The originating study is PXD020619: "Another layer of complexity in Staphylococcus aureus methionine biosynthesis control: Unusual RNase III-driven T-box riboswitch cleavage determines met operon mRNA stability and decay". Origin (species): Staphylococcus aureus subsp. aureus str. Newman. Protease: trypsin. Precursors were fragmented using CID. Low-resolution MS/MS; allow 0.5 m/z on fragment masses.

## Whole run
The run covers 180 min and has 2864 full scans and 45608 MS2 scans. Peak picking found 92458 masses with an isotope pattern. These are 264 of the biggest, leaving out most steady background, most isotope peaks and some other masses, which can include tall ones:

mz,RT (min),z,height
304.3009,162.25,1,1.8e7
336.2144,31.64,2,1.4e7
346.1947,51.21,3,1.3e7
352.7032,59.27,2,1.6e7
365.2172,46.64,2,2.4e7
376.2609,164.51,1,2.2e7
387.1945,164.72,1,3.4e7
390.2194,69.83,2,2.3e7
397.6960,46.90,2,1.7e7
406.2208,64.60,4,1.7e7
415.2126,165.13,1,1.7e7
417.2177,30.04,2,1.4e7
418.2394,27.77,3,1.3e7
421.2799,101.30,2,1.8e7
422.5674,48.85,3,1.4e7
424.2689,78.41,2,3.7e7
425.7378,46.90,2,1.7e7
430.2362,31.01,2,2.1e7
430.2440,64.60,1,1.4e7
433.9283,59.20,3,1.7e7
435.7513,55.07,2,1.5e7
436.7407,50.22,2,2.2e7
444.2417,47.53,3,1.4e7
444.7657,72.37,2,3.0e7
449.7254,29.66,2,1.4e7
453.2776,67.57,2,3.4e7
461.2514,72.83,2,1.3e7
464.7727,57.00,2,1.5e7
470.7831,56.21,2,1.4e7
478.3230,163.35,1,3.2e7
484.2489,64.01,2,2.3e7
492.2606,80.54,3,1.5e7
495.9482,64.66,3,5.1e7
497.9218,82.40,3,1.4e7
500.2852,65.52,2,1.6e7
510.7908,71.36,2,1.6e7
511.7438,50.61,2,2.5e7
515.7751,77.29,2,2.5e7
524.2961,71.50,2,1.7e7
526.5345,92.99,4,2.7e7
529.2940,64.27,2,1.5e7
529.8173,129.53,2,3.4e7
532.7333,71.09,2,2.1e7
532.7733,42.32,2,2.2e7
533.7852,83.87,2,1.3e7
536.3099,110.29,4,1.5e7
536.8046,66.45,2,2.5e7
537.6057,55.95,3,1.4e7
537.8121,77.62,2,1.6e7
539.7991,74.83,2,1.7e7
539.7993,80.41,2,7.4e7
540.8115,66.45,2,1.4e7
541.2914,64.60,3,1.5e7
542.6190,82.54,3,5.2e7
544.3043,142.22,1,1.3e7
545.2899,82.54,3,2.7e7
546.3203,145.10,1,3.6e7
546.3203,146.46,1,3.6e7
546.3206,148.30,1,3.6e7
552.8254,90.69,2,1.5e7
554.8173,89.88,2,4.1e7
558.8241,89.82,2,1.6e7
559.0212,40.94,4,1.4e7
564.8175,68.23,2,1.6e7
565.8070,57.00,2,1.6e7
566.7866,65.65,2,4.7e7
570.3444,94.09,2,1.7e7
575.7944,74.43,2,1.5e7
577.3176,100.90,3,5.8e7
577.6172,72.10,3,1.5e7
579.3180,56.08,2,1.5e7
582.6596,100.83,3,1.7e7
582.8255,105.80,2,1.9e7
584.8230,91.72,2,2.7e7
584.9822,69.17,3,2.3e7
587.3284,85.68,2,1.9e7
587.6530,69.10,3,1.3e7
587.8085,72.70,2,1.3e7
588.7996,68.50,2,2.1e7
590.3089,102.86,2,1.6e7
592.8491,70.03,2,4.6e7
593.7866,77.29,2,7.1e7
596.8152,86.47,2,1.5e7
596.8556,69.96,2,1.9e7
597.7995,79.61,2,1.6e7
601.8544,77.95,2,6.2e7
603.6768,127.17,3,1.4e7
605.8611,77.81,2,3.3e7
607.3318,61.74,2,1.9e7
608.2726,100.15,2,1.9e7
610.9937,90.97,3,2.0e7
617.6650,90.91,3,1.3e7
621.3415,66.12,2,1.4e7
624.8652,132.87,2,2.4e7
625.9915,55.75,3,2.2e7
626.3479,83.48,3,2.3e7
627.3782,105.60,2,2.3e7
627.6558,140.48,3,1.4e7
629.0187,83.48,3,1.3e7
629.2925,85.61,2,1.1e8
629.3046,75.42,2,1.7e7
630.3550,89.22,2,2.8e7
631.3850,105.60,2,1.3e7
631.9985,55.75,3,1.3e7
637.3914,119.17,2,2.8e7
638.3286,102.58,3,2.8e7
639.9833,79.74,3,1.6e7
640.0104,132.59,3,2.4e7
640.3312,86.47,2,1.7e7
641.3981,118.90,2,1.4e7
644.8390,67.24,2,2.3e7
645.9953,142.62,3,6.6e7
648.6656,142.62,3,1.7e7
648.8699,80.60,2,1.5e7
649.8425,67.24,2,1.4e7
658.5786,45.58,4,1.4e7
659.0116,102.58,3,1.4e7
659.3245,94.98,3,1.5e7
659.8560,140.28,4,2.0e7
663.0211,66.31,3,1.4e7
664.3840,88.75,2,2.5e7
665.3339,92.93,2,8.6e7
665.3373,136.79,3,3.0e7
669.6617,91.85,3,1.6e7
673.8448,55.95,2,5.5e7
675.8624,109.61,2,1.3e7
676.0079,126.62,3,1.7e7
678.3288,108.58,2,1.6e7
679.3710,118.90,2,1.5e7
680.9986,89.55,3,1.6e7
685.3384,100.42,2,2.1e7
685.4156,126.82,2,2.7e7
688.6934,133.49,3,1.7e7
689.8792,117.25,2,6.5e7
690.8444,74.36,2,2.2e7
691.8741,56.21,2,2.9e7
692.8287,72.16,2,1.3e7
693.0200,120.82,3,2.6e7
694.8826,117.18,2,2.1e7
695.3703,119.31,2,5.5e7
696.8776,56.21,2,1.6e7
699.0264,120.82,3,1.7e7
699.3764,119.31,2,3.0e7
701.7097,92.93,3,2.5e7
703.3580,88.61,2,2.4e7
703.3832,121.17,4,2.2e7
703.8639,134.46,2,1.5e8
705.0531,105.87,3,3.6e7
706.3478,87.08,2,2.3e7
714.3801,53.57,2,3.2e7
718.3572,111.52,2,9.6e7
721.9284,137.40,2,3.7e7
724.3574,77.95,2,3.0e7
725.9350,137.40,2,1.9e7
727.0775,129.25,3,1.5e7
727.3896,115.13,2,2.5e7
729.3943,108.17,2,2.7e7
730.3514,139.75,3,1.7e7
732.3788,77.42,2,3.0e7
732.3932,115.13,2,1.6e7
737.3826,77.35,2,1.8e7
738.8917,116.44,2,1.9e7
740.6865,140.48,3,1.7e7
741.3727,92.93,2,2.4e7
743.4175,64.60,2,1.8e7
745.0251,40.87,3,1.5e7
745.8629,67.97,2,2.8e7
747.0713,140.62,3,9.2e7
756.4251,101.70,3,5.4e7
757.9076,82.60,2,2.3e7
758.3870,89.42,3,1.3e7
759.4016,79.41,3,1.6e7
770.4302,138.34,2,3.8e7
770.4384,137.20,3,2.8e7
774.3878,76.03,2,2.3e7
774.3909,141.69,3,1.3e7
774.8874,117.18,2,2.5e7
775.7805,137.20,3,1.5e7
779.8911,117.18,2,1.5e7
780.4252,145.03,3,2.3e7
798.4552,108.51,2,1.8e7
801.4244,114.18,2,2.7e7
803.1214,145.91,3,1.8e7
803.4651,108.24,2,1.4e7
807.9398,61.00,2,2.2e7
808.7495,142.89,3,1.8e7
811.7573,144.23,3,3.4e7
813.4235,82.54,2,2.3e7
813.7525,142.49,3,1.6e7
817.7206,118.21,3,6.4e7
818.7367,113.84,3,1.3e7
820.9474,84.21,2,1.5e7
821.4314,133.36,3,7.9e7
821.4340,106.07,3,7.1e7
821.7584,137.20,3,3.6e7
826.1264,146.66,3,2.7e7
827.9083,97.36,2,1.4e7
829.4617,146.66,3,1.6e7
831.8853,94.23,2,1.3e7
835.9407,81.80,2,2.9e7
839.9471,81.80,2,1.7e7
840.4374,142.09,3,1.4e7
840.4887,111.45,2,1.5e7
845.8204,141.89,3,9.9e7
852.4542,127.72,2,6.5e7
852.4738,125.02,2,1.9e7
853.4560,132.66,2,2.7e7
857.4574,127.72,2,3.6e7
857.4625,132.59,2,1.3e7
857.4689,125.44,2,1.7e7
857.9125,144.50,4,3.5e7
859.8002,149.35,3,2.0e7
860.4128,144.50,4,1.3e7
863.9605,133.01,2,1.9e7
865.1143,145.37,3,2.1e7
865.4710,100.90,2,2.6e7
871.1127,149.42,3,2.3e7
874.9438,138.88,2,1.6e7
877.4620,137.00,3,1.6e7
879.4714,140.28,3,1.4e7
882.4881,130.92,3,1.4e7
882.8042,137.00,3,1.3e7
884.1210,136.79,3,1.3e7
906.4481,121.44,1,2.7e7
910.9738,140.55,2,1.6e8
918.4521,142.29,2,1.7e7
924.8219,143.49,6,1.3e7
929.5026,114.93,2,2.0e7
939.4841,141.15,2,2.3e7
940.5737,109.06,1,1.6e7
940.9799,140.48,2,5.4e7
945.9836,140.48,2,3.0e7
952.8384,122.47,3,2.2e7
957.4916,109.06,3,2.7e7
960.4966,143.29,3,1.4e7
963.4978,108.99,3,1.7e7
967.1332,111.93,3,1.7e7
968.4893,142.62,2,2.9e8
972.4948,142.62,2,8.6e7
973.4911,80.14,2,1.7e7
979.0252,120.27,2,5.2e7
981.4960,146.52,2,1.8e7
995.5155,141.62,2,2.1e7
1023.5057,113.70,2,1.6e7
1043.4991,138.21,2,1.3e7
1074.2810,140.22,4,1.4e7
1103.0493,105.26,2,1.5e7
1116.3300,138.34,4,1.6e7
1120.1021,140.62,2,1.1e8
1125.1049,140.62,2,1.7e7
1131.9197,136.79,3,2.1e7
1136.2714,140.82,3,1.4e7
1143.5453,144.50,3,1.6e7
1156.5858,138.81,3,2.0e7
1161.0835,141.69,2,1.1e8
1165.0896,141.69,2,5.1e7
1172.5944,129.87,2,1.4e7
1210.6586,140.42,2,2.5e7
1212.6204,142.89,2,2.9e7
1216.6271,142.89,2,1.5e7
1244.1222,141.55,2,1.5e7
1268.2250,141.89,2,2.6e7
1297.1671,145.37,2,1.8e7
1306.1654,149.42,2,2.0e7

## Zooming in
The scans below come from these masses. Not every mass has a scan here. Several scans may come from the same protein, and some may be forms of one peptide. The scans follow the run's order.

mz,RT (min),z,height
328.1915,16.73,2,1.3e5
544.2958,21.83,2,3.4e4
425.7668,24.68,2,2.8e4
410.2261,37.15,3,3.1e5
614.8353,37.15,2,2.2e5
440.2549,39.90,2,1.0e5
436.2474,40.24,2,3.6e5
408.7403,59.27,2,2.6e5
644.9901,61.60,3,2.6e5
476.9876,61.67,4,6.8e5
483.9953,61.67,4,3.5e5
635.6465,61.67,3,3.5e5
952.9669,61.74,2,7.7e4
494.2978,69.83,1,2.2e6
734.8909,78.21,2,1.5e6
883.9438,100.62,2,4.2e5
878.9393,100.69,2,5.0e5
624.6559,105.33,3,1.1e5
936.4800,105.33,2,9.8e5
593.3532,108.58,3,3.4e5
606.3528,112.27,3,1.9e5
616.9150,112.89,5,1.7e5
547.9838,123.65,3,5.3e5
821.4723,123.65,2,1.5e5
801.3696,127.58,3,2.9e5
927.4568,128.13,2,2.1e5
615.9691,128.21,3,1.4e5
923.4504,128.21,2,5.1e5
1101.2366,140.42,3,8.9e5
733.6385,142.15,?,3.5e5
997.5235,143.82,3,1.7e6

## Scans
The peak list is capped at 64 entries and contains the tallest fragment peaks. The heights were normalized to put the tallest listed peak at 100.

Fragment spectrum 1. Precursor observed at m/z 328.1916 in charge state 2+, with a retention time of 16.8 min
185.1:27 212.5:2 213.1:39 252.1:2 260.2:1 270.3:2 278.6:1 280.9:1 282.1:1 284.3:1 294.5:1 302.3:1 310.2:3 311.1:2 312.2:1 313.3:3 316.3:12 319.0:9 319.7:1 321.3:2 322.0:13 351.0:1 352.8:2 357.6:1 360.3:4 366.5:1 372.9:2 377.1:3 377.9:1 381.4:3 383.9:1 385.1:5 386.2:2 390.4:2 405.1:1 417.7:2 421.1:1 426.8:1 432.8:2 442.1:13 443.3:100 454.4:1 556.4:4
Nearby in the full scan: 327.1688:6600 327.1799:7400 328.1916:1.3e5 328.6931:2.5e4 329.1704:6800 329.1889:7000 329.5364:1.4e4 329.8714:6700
What each peak is:
185.1 y1 +R(+10.01)
443.3 y5
556.4 y6 +L
213.1 b2 +VL
310.2 b4-NH3
319.0 parent-H2O²⁺
ID: VLGGSGR(+10.01) (prob. 95%)

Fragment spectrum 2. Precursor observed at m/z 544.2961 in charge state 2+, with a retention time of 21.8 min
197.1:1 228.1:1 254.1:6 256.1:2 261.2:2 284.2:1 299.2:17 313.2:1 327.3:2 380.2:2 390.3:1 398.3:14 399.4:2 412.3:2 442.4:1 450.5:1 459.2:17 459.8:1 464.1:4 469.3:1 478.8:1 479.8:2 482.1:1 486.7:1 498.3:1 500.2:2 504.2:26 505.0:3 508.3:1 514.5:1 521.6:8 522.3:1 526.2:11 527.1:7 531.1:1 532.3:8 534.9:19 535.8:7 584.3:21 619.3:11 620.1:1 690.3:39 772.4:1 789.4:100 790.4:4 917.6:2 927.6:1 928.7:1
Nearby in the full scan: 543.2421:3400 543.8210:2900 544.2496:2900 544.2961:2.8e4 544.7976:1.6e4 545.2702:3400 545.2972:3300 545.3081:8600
What each peak is:
504.2 y5
619.3 y6 +D
690.3 y7 +A
789.4 y8 +V
917.6 y9 +K
459.2 y9²⁺
299.2 b2 +(+57.02)-LK
398.3 b3 +V
584.3 b5 +AD
399.4 b3 iso1
505.0 y5 iso1
790.4 y8 iso1
ID: (+57.02)-LKVADNSGAR (prob. 85%)

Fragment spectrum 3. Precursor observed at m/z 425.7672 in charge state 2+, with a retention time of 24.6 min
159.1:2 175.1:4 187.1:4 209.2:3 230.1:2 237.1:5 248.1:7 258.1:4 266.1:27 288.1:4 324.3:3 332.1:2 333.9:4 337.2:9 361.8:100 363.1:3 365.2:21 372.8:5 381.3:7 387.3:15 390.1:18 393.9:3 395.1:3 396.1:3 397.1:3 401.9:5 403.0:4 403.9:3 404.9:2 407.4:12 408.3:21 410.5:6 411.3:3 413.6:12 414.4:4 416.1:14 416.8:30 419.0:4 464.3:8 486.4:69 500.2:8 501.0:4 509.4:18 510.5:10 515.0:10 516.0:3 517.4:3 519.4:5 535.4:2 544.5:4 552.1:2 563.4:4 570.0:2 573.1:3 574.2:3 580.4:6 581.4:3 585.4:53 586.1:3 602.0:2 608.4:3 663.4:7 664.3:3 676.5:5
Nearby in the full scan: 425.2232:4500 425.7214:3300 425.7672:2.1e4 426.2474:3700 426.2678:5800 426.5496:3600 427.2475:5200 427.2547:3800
What each peak is:
175.1 y1 +R
288.1 y2 +I
387.3 y3 +V
486.4 y4 +V
585.4 y5 +V
361.8 y6²⁺ +H
266.1 b3 +AGH
365.2 b4 +V
464.3 b5 +V
563.4 b6 +V
676.5 b7 +I
248.1 b3-H2O
337.2 a4
416.8 parent-H2O²⁺
ID: AGHVVVIR (prob. 99%)

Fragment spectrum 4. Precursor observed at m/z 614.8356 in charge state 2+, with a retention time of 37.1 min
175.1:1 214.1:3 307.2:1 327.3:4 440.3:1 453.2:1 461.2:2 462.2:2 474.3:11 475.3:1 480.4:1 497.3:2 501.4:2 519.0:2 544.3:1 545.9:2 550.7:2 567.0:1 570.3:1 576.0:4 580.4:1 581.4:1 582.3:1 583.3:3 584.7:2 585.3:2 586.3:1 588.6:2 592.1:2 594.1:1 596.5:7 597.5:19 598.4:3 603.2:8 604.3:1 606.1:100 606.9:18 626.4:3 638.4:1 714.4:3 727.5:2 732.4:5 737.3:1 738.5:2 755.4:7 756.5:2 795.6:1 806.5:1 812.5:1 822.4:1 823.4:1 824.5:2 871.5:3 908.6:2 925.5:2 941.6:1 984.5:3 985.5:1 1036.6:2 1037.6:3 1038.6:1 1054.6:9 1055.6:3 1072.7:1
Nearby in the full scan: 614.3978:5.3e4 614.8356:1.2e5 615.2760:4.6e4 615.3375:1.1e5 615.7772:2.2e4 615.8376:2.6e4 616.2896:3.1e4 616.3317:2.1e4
What each peak is:
474.3 y4
603.2 y5 +E
732.4 y6 +E
626.4 b5
755.4 b6 +E
1054.6 b9 +GLE
585.3 y5-H2O
714.4 y6-H2O
871.5 y7-NH3
984.5 y8-NH3
908.6 b8-NH3
1037.6 b9-NH3
606.1 parent-H2O²⁺
475.3 y4 iso1
604.3 y5 iso1
756.5 b6 iso1
985.5 y8-NH3 iso1
1038.6 b9-NH3 iso1
1055.6 b9 iso1
ID: QVIREEGLER (prob. 99%)

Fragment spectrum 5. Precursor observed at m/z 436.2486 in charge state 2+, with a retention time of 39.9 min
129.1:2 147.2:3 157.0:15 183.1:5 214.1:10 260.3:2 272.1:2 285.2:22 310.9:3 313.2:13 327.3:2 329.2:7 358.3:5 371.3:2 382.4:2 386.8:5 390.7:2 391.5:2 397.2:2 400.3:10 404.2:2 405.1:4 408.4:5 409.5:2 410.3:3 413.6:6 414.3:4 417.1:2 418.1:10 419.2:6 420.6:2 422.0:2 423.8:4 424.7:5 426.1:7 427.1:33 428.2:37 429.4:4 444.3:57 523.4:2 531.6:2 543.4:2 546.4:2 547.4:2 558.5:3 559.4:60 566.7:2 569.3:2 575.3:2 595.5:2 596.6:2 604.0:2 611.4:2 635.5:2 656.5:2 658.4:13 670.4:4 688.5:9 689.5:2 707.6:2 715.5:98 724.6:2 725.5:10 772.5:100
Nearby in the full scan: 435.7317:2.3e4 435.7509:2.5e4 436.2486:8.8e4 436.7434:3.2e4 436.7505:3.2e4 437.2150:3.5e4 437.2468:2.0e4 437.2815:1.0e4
What each peak is:
147.2 y1 +K
260.3 y2 +I
444.3 y4 +PS
559.4 y5 +D
658.4 y6 +V
715.5 y7 +G
358.3 y7²⁺
772.5 y8 +G
386.8 y8²⁺
157.0 b2 +VG
214.1 b3 +G
313.2 b4 +V
428.2 b5 +D
725.5 b8 +PSI
329.2 y3-H2O
410.3 b5-H2O
285.2 a4
400.3 a5
427.1 parent-H2O²⁺
ID: VGGVDPSIK (prob. 99%)

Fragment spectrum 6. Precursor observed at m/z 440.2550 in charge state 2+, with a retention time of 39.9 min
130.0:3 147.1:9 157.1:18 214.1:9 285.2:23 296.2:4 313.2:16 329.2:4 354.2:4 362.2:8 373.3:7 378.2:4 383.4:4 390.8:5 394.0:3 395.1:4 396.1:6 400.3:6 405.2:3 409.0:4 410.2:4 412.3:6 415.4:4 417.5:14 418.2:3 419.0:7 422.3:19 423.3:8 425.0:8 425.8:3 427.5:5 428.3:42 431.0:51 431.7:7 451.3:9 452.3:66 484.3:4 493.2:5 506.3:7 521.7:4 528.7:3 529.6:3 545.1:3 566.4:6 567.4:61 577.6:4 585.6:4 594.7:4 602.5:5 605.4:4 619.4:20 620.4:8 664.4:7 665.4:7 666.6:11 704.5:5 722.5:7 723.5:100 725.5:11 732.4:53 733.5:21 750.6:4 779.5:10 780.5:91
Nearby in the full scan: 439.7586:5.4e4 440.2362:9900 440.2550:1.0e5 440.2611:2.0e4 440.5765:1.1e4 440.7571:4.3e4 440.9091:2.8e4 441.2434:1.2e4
Against scan 5, this peptide measures about 8.01 Da heavier. Recurring here: scan 5's b2, b3, b4, b5 and b8. Moved by the same mass: that scan's y4 to 452.3, y5 to 567.4, y6 to 666.6, y7 to 723.5, y8 to 780.5.
What each peak is:
452.3 y4
567.4 y5 +D
666.6 y6 +V
723.5 y7 +G
780.5 y8 +G
157.1 b2 +VG
214.1 b3 +G
313.2 b4 +V
428.3 b5 +D
725.5 b8 +PSI
400.3 a5
431.0 parent-H2O²⁺
ID: VGGVDPSIK(+8.01) (prob. 99%)

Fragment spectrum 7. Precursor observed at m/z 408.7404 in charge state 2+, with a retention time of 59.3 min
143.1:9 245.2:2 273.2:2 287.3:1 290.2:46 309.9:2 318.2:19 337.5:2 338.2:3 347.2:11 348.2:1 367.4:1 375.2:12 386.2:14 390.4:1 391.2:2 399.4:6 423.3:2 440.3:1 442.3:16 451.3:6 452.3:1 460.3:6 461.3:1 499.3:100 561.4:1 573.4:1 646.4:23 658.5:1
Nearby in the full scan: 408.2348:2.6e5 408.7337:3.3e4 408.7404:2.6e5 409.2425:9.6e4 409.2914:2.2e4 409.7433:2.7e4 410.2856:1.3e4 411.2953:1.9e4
What each peak is:
442.3 y4
499.3 y5 +G
646.4 y6 +F
318.2 b2 +(+57.02)-IF
375.2 b3 +G
143.1 a1
290.2 a2
347.2 a3
ID: (+57.02)-IFGPVAR (prob. 85%)

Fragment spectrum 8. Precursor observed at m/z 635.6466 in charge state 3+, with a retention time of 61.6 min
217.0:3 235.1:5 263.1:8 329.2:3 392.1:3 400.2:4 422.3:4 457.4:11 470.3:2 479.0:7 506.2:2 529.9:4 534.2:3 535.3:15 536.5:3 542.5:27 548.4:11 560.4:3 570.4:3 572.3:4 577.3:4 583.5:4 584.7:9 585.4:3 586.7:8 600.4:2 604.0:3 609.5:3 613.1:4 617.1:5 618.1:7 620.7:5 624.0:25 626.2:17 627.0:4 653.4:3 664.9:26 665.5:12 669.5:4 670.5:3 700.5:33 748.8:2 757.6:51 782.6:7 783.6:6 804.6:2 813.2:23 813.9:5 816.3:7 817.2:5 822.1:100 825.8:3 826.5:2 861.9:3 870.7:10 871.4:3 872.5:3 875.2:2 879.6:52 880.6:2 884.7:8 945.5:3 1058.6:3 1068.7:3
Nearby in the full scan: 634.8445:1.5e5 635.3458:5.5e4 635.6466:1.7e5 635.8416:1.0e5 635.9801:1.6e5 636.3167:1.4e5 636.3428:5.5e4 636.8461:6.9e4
What each peak is:
329.2 y3 +GPR
457.4 y4 +K
572.3 y5 +D
535.3 y9²⁺
584.7 y10²⁺ +V
664.9 y11²⁺ +C(+57.02)
700.5 y12²⁺ +A
757.6 y13²⁺ +N
822.1 y14²⁺ +E
548.4 y14³⁺
879.6 y15²⁺ +D
263.1 b2 +FD
392.1 b3 +E
506.2 b4 +N
577.3 b5 +A
813.2 y14-H2O²⁺
542.5 y14-H2O³⁺
870.7 y15-H2O²⁺
235.1 a2
ID: FDENAC(+57.02)VIIRDDKGPR (prob. 99%)

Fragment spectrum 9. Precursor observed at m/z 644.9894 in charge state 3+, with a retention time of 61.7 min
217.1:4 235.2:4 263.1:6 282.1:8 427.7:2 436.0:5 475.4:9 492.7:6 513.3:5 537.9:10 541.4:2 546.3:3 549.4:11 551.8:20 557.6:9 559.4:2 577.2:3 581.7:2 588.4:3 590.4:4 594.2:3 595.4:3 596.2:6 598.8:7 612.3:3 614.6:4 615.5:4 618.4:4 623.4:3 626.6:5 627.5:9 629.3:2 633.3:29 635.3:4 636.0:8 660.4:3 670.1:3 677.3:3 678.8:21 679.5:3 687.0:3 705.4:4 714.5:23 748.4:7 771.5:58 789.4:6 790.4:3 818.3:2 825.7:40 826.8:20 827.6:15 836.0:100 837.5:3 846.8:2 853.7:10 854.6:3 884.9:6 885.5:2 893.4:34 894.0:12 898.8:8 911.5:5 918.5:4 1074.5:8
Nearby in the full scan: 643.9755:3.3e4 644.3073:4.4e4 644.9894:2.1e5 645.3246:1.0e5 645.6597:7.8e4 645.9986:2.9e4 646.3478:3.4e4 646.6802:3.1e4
Relative to scan 8, the neutral mass is about 28.03 Da heavier. Shared peaks include scan 8's b2 and b5. Shifted by that mass, divided by the ion's charge: scan 8's y9²⁺ to 549.4, y10²⁺ to 598.8, y11²⁺ to 678.8, y12²⁺ to 714.5, y13²⁺ to 771.5.
What each peak is:
282.1 y2 +PR(+10.01)
492.7 y8²⁺
549.4 y9²⁺ +I
598.8 y10²⁺ +V
678.8 y11²⁺ +C(+57.02)
714.5 y12²⁺ +A
771.5 y13²⁺ +N
836.0 y14²⁺ +E
557.6 y14³⁺
893.4 y15²⁺ +D
263.1 b2 +FD
577.2 b5 +ENA
235.2 a2
475.4 y4 or b8²⁺
551.8 y14-H2O³⁺ or b14³⁺
ID: FDENAC(+57.02)VIIR(+10.01)DDK(+8.01)GPR(+10.01) (prob. 99%)

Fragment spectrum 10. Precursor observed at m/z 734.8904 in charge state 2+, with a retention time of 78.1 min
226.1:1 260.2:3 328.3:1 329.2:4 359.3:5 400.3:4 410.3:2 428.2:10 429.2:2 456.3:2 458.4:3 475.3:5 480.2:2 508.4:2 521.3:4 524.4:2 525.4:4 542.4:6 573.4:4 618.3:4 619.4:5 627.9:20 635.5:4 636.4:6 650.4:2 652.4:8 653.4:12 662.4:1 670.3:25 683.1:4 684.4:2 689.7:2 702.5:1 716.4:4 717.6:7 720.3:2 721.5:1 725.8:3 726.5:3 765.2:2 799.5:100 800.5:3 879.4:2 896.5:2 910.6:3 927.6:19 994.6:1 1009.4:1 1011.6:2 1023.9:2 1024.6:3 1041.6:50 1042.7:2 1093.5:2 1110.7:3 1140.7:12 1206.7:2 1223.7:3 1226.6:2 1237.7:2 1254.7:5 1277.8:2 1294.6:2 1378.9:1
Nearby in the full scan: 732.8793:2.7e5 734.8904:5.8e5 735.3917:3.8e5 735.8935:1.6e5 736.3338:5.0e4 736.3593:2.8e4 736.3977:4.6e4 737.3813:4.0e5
What each peak is:
359.3 y3 +LAR
458.4 y4 +V
573.4 y5 +D
799.5 y7 +PE
927.6 y8 +Q
1041.6 y9 +N
521.3 y9²⁺
1140.7 y10 +V
1254.7 y11 +N
627.9 y11²⁺
329.2 b3 +TLN
428.2 b4 +V
542.4 b5 +N
670.3 b6 +Q
896.5 b8 +PE
1011.6 b9 +D
1110.7 b10 +V
1223.7 b11 +L
1294.6 b12 +A
684.4 y6-H2O
910.6 y8-NH3
1024.6 y9-NH3
410.3 b4-H2O
525.4 b5-NH3
652.4 b6-H2O
653.4 b6-NH3
879.4 b8-NH3
1093.5 b10-NH3
1206.7 b11-NH3
429.2 b4 iso1
800.5 y7 iso1
1042.7 y9 iso1
ID: TLNVNQPEDVLAR (prob. 99%)

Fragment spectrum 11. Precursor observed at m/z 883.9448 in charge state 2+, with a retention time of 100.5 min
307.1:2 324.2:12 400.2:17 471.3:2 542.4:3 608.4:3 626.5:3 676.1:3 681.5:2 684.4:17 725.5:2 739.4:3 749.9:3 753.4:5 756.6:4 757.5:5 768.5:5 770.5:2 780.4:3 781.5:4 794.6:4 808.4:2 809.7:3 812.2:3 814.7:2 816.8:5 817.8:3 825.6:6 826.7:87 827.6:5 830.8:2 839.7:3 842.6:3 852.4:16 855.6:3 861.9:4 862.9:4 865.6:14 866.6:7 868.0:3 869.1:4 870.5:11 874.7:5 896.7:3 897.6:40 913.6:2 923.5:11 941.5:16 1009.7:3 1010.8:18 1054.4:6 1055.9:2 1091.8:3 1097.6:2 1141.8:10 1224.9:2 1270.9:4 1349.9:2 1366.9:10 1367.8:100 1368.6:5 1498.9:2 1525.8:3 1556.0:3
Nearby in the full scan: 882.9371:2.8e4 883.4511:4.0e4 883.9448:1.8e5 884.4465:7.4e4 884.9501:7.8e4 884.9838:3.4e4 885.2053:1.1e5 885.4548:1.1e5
What each peak is:
826.7 y8
897.6 y9 +A
1010.8 y10 +L
1141.8 y11 +M
1270.9 y12 +E
1367.8 y13 +P
684.4 y13²⁺
1498.9 y14 +M
1556.0 y15 +G
855.6 y17²⁺ +GP
400.2 b5
626.5 b7 +PE
757.5 b8 +M
870.5 b9 +L
941.5 b10 +A
1525.8 b16
324.2 y3-NH3
1349.9 y13-H2O
608.4 b7-H2O
739.4 b8-H2O
852.4 b9-H2O
923.5 b10-H2O
913.6 a10
827.6 y8 iso1
ID: GGPGMPEMLAPTSSIVGR(+10.01) (prob. 99%)

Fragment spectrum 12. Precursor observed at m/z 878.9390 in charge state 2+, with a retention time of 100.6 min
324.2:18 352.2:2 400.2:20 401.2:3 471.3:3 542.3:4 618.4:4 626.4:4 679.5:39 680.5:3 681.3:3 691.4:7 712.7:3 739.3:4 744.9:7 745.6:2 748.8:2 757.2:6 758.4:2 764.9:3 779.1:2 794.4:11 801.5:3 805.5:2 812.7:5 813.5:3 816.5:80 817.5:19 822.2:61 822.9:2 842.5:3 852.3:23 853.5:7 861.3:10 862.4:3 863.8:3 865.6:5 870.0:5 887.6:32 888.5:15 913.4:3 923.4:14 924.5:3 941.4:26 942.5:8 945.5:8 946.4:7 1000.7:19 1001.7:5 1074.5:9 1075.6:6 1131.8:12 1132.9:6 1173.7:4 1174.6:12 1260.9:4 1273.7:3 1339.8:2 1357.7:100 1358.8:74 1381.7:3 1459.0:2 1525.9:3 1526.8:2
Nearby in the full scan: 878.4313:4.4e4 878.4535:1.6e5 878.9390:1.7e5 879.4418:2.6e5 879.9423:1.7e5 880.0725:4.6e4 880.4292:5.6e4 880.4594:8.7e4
Against scan 11, this peptide measures about 10.01 Da lighter. Recurring here: scan 11's b5, b7, b8, b10 and b16. Moved by the same mass: that scan's y8 to 816.5, y9 to 887.6, y10 to 1000.7, y11 to 1131.8, y13 to 1357.7.
What each peak is:
618.4 y6
816.5 y8 +PT
887.6 y9 +A
1000.7 y10 +L
1131.8 y11 +M
1357.7 y13 +PE
679.5 y13²⁺
744.9 y14²⁺ +M
822.2 y16²⁺ +PG
400.2 b5
626.4 b7 +PE
757.2 b8 +M
941.4 b10 +LA
1525.9 b16
1339.8 y13-H2O
739.3 b8-H2O
852.3 b9-H2O
923.4 b10-H2O
913.4 a10
870.0 parent-H2O²⁺
401.2 b5 iso1
758.4 b8 iso1
817.5 y8 iso1
853.5 b9-H2O iso1
888.5 y9 iso1
924.5 b10-H2O iso1
942.5 b10 iso1
1001.7 y10 iso1
1132.9 y11 iso1
1358.8 y13 iso1
1526.8 b16 iso1
ID: GGPGMPEMLAPTSSIVGR (prob. 99%)

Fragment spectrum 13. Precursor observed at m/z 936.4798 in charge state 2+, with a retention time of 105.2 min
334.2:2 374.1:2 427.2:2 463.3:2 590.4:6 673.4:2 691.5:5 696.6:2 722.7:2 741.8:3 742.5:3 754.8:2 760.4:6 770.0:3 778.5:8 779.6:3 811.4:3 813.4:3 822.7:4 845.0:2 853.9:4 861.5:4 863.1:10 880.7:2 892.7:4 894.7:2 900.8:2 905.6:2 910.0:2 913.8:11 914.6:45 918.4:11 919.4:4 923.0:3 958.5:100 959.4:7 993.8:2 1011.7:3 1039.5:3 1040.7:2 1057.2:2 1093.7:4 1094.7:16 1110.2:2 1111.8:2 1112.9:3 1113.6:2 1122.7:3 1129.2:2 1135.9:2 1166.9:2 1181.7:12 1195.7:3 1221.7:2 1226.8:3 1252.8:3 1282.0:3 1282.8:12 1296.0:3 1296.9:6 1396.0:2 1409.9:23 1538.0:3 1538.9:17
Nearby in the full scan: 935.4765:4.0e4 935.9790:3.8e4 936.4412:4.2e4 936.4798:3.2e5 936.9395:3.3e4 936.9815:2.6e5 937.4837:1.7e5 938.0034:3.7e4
What each peak is:
463.3 y3 +EWE
861.5 y7
958.5 y8 +P
1094.7 y9 +K(+8.01)
1181.7 y10 +S
1282.8 y11 +T
590.4 b5
691.5 b6 +T
778.5 b7 +S
914.6 b8 +K(+8.01)
1011.7 b9 +P
1195.7 b11 +PS
1409.9 b13 +TI
1538.9 b14 +E
863.1 b15²⁺ +W
673.4 b6-H2O
760.4 b7-H2O
779.6 b7 iso1
959.4 y8 iso1
ID: VVYDITSK(+8.01)PPSTIEWE (prob. 99%)

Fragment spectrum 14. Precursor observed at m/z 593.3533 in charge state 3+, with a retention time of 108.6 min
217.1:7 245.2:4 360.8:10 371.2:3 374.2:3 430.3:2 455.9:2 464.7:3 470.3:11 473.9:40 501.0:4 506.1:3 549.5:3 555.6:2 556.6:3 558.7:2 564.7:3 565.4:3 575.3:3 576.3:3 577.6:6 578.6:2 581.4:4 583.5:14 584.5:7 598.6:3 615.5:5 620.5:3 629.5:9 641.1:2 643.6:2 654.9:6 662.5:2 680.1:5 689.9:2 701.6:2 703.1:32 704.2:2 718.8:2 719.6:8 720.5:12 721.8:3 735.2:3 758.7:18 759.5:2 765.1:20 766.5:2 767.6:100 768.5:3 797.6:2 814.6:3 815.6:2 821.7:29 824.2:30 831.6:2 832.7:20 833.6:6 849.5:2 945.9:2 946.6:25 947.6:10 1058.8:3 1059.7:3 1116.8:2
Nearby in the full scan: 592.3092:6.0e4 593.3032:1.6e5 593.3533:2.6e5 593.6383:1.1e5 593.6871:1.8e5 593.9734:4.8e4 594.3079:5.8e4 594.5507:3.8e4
What each peak is:
371.2 y2 +WR(+10.01)
470.3 y3 +V
583.5 y4 +L
720.5 y5 +H
849.5 y6 +E
946.6 y7 +P
473.9 y7²⁺
1116.8 y9 +GI
615.5 y10²⁺ +L
680.1 y11²⁺ +E
765.1 y13²⁺ +GI
821.7 y14²⁺ +L
549.5 b5
662.5 b6 +L
719.6 b7 +G
832.7 b8 +I
1058.8 b10 +PE
598.6 b11²⁺ +H
797.6 b14²⁺ +LVW
565.4 y4-H2O
831.6 y6-H2O
814.6 b8-H2O
584.5 y4 iso1
833.6 b8 iso1
947.6 y7 iso1
ID: K(+8.01)LGIELGIPEHLVWR(+10.01) (prob. 99%)

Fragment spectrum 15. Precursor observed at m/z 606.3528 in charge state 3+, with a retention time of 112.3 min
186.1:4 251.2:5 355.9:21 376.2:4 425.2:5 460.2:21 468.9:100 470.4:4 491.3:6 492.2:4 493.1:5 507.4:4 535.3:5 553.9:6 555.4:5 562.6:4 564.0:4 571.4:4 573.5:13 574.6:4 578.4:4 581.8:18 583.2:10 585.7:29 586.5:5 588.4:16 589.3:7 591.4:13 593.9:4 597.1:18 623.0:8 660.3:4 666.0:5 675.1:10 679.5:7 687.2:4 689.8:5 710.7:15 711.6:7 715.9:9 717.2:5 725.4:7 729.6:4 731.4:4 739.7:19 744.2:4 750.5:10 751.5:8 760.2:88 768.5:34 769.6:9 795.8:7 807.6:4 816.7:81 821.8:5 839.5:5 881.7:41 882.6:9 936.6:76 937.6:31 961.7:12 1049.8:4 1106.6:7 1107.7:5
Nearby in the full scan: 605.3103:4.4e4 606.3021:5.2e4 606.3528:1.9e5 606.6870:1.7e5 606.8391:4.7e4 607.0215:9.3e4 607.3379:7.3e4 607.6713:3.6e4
What each peak is:
460.2 y3 +VWR
573.5 y4 +L
710.7 y5 +H
355.9 y5²⁺
839.5 y6 +E
936.6 y7 +P
468.9 y7²⁺
1049.8 y8 +I
1106.6 y9 +G
553.9 y9²⁺
675.1 y11²⁺ +EL
731.4 y12²⁺ +I
760.2 y13²⁺ +G
816.7 y14²⁺ +L
186.1 b1 +(+57.02)-K
768.5 b7
881.7 b8 +I
623.0 b11²⁺ +PEH
679.5 b12²⁺ +L
555.4 y4-H2O
750.5 b7-H2O
574.6 y4 iso1
769.6 b7 iso1
882.6 b8 iso1
937.6 y7 iso1
ID: (+57.02)-KLGIELGIPEHLVWR (prob. 80%); or K(+57.02)LGIELGIPEHLVWR (prob. 5%)
The site of the modification is ambiguous.

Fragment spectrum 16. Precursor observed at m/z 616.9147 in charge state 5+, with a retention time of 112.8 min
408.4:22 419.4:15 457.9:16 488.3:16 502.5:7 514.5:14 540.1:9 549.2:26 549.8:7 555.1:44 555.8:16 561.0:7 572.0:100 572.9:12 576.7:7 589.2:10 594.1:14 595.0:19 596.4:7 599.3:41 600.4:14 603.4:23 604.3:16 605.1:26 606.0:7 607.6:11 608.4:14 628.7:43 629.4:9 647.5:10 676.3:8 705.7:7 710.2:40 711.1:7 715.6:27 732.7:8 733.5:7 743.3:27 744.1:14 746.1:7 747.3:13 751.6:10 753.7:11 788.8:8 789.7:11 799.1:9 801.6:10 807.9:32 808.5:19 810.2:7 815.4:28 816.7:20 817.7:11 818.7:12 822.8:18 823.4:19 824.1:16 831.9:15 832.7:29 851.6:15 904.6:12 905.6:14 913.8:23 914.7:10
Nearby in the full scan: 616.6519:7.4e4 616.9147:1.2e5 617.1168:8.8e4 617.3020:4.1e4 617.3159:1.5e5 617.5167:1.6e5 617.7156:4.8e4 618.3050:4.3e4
What each peak is:
815.4 y7
572.0 y10²⁺ +DIV
628.7 y11²⁺ +I
710.2 y12²⁺ +Y
753.7 y13²⁺ +S
595.0 b11²⁺
831.9 b15²⁺
913.8 b16²⁺ +Y
ID: SPTDMNKPFVAIC(+57.02)NSYIDIVPGHVHLR (prob. 90%)

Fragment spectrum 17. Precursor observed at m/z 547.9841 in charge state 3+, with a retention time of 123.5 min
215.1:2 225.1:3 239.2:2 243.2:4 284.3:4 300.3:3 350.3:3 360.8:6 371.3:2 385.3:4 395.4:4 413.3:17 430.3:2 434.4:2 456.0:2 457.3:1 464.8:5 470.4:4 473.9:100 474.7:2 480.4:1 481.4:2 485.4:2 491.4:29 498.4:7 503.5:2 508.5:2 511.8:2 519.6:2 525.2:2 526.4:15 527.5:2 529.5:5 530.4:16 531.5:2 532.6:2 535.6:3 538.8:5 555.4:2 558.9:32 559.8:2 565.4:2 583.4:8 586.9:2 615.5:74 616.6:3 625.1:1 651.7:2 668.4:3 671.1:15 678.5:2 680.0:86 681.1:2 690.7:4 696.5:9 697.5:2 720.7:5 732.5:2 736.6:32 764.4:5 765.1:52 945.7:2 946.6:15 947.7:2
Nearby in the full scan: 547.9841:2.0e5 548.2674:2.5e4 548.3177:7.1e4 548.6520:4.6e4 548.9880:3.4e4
Compared with scan 14, this peptide measures about 136.11 Da lighter. The peaks in common include scan 14's y2, y3, y7, y7²⁺, y10²⁺, y11²⁺ and y13²⁺. Moved by the same mass: scan 14's b5 to 413.3 (b4 here), b6 to 526.4 (b5 here), b8 to 696.5 (b7 here).
What each peak is:
371.3 y2 +WR(+10.01)
470.4 y3 +V
360.8 y5²⁺ +HL
946.6 y7 +PE
473.9 y7²⁺
558.9 y9²⁺ +GI
615.5 y10²⁺ +L
680.0 y11²⁺ +E
736.6 y12²⁺ +I
491.4 y12³⁺
765.1 y13²⁺ +G
284.3 b3 +LGI
413.3 b4 +E
526.4 b5 +L
696.5 b7 +GI
586.9 b11²⁺
671.1 y11-H2O²⁺
395.4 b4-H2O
508.5 b5-H2O
678.5 b7-H2O
385.3 a4
498.4 a5
530.4 y8²⁺ or b10²⁺
583.4 y4 or b6
527.5 b5 iso1
697.5 b7 iso1
947.7 y7 iso1
ID: LGIELGIPEHLVWR(+10.01) (prob. 99%)

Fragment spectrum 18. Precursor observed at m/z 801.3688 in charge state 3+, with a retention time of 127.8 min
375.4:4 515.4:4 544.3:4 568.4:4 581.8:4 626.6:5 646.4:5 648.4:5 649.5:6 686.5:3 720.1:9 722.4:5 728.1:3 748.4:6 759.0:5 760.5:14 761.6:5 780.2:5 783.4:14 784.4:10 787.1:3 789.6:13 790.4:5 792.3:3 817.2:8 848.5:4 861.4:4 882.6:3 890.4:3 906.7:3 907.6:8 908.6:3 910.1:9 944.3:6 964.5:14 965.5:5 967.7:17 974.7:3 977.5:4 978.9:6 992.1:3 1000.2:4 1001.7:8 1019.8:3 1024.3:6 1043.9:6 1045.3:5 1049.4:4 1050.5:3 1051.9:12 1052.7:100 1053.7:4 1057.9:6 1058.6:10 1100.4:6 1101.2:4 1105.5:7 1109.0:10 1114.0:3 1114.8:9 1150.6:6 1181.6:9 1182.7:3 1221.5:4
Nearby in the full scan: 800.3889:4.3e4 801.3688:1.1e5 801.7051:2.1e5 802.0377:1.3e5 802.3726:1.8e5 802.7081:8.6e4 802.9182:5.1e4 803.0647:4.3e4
What each peak is:
515.4 y4
760.5 y6 +NM
907.6 y7 +F
964.5 y8 +G
1150.6 y10 +GE
649.5 y11²⁺ +F
1109.0 y19²⁺
848.5 b8
977.5 b9 +E
1105.5 b10 +Q
720.1 b13²⁺ +FGE
748.4 b14²⁺ +G
1114.8 b20²⁺
761.6 y6 iso1
908.6 y7 iso1
965.5 y8 iso1
ID: KGEGDMVMEQFGEGFNMNIIR (prob. 99%)

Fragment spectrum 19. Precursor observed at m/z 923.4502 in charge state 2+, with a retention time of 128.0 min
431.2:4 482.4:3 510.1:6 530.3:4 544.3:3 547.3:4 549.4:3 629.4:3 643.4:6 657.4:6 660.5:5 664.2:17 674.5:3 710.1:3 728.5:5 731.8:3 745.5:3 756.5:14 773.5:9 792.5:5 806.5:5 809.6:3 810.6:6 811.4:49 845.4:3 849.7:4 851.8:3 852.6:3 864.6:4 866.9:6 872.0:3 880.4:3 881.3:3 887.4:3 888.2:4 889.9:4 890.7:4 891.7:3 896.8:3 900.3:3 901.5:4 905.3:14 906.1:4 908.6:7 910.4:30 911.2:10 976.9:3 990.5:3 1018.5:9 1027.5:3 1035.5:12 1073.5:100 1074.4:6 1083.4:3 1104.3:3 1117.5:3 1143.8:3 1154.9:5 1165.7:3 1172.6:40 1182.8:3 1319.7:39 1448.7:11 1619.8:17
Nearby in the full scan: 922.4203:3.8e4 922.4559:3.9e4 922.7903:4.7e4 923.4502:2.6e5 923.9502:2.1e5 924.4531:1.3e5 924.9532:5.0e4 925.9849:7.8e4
What each peak is:
549.4 y5
664.2 y6 +D
811.4 y7 +F
910.4 y8 +V
1073.5 y9 +Y
1172.6 y10 +V
1319.7 y11 +F
660.5 y11²⁺
1448.7 y12 +E
1619.8 y14 +GN
810.6 y14²⁺
674.5 b6
773.5 b7 +V
1035.5 b9 +YV
1182.8 b10 +F
657.4 b6-NH3
756.5 b7-NH3
1018.5 b9-NH3
1165.7 b10-NH3
745.5 a7
1074.4 y9 iso1
ID: IIGNEFVYVFDDEASK (prob. 99%)

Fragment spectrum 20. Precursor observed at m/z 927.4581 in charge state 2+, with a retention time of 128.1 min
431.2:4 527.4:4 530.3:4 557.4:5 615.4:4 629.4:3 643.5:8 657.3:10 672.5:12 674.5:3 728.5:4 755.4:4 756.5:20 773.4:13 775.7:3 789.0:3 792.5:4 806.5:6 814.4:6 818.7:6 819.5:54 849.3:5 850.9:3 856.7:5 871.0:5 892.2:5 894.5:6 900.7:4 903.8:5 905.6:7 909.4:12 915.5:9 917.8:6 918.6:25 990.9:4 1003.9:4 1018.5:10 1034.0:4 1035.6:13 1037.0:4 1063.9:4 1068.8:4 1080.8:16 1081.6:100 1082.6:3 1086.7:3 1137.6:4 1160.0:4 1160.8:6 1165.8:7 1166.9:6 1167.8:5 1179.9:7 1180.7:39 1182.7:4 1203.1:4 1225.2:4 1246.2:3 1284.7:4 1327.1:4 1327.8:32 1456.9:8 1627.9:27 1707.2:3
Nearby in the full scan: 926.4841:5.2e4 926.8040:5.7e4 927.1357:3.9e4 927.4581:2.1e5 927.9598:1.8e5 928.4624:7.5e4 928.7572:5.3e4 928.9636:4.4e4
Compared with scan 19, the neutral mass is about 8.02 Da heavier. The peaks in common include scan 19's b6, b7, b9 and b10. Shifted by that mass: that scan's y5 to 557.4, y6 to 672.5, y7 to 819.5, y9 to 1081.6, y10 to 1180.7.
What each peak is:
557.4 y5
672.5 y6 +D
819.5 y7 +F
1081.6 y9 +YV
1180.7 y10 +V
1327.8 y11 +F
1456.9 y12 +E
1627.9 y14 +GN
527.4 b5
674.5 b6 +F
773.4 b7 +V
1035.6 b9 +YV
1182.7 b10 +F
900.7 y8-H2O
657.3 b6-NH3
755.4 b7-H2O
756.5 b7-NH3
1165.8 b10-NH3
1082.6 y9 iso1
1166.9 b10-NH3 iso1
ID: IIGNEFVYVFDDEASK(+8.01) (prob. 99%)

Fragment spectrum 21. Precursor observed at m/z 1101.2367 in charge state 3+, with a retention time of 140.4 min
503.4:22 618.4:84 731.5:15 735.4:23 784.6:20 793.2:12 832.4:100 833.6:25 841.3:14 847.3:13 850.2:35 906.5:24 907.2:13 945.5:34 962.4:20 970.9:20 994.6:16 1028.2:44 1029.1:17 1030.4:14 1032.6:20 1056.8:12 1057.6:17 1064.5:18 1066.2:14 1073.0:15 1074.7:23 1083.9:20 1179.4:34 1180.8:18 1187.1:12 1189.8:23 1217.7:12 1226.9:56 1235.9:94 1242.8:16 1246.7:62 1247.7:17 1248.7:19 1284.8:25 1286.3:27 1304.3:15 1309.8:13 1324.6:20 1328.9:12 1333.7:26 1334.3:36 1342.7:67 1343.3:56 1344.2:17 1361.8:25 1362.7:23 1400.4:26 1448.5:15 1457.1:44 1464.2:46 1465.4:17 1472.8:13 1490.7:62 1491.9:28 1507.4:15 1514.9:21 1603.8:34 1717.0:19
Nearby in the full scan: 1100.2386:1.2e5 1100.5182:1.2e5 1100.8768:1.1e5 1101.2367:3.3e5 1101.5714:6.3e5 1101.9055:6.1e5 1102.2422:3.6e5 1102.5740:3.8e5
What each peak is:
503.4 y4
618.4 y5 +D
731.5 y6 +I
945.5 y8 +IT
1074.7 y9 +E
1189.8 y10 +D
1246.7 y11 +G
1361.8 y12 +D
1490.7 y13 +E
1603.8 y14 +I
1717.0 y15 +L
1028.2 y19²⁺
1056.8 y20²⁺ +G
735.4 b8
1032.6 b11 +PEA
1514.9 b17
850.2 b19²⁺ +AL
906.5 b20²⁺ +I
970.9 b21²⁺ +E
1179.4 b25²⁺
1286.3 b27²⁺ +IT
1342.7 b28²⁺ +I
1400.4 b29²⁺ +D
1457.1 b30²⁺ +L
1507.4 b31²⁺ +T
784.6 b18-H2O²⁺
832.4 y7 or b9
1226.9 b26-H2O²⁺ or y24-H2O²⁺
1235.9 y24²⁺ or b26²⁺
1362.7 y12 iso1
1491.9 y13 iso1
ID: GIAVGHISPEAASGGPIALIEDGDEITIDLTNR (prob. 99%)

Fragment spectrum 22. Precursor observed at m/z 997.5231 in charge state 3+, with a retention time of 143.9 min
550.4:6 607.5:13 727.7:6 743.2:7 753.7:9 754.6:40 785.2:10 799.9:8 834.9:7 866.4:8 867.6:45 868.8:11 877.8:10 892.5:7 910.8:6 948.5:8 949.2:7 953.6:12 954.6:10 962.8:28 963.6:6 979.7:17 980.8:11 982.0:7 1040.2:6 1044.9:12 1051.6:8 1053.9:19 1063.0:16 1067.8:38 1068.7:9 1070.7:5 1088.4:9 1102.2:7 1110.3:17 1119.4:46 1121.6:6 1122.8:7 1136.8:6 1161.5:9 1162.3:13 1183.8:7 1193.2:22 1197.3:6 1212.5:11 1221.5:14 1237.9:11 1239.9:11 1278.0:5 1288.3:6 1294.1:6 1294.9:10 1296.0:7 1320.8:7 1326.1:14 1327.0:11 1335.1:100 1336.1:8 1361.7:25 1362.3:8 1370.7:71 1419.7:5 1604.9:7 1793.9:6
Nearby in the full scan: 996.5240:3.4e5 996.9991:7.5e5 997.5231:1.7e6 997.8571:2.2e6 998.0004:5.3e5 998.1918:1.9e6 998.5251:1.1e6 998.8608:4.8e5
What each peak is:
550.4 y5
607.5 y6 +G
754.6 y7 +F
867.6 y8 +L
1067.8 y10 +SI
1237.9 y12 +GL
1294.9 y13 +G
1051.6 b9
1122.8 b10 +A
785.2 b14²⁺
1063.0 b20²⁺
1119.4 b21²⁺ +L
1221.5 b23²⁺ +FG
1335.1 b25²⁺ +NI
1370.7 b26²⁺ +A
1793.9 b17-NH3
1053.9 b20-H2O²⁺
1110.3 b21-H2O²⁺
1183.8 b22-H2O²⁺
1212.5 b23-H2O²⁺
1326.1 b25-H2O²⁺
877.8 b16²⁺ or y17-H2O²⁺
953.6 b18-H2O²⁺ or y27-H2O³⁺
962.8 b18²⁺ or y9-H2O
868.8 y8 iso1
1068.7 y10 iso1
1296.0 y13 iso1
ID: NFDVIHPLDAPYDAQGGLSILFGNIAPK(+8.01) (prob. 99%)

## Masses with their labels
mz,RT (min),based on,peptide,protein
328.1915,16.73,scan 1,VLGGSGR(+10.01),rplN
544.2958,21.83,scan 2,(+57.02)-LKVADNSGAR,rplN
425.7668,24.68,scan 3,AGHVVVIR,ilvD
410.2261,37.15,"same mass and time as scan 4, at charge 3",QVIREEGLER,guaA
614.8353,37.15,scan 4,QVIREEGLER,guaA
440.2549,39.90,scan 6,VGGVDPSIK(+8.01),ilvD
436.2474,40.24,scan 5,VGGVDPSIK,ilvD
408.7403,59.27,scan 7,(+57.02)-IFGPVAR,rplN
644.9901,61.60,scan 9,FDENAC(+57.02)VIIR(+10.01)DDK(+8.01)GPR(+10.01),rplN
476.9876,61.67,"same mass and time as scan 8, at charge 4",FDENAC(+57.02)VIIRDDKGPR,rplN
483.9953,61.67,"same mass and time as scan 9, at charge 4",FDENAC(+57.02)VIIR(+10.01)DDK(+8.01)GPR(+10.01),rplN
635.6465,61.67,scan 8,FDENAC(+57.02)VIIRDDKGPR,rplN
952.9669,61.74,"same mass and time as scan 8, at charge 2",FDENAC(+57.02)VIIRDDKGPR,rplN
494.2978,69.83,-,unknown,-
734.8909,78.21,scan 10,TLNVNQPEDVLAR,ilvD
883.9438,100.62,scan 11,GGPGMPEMLAPTSSIVGR(+10.01),ilvD
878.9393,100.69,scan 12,GGPGMPEMLAPTSSIVGR,ilvD
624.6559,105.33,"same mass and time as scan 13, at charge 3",VVYDITSK(+8.01)PPSTIEWE,guaA
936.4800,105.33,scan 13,VVYDITSK(+8.01)PPSTIEWE,guaA
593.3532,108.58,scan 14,K(+8.01)LGIELGIPEHLVWR(+10.01),guaA
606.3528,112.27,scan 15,(+57.02)-KLGIELGIPEHLVWR (site uncertain),guaA
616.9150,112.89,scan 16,SPTDMNKPFVAIC(+57.02)NSYIDIVPGHVHLR,ilvD
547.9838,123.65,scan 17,LGIELGIPEHLVWR(+10.01),guaA
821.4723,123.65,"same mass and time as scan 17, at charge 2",LGIELGIPEHLVWR(+10.01),guaA
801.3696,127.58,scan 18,KGEGDMVMEQFGEGFNMNIIR,guaA
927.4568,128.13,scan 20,IIGNEFVYVFDDEASK(+8.01),guaA
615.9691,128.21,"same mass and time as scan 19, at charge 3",IIGNEFVYVFDDEASK,guaA
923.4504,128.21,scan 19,IIGNEFVYVFDDEASK,guaA
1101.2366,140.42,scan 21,GIAVGHISPEAASGGPIALIEDGDEITIDLTNR,ilvD
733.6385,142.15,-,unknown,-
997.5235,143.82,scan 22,NFDVIHPLDAPYDAQGGLSILFGNIAPK(+8.01),ilvD

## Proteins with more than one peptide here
- Scans 1, 2, 7, 8 and 9: 4 peptides of Large ribosomal subunit protein uL14 (rplN, A6QJ82). These scans cover residues 8-17, 24-30, 79-94 and 98-104 of its 122 residues.
- Scans 3, 5, 6, 10, 11, 12, 16, 21 and 22: 7 peptides of Dihydroxy-acid dehydratase (ilvD, A6QIQ0). These scans cover residues 27-53, 360-387, 393-401, 427-434, 440-457 and 477-522 of its 562 residues.
- Scans 4, 13, 14, 15, 17, 18, 19 and 20: 6 peptides of GMP synthase [glutamine-hydrolyzing] (guaA, A6QE71). These scans cover residues 258-278, 301-316, 374-388, 421-430 and 498-513 of its 513 residues.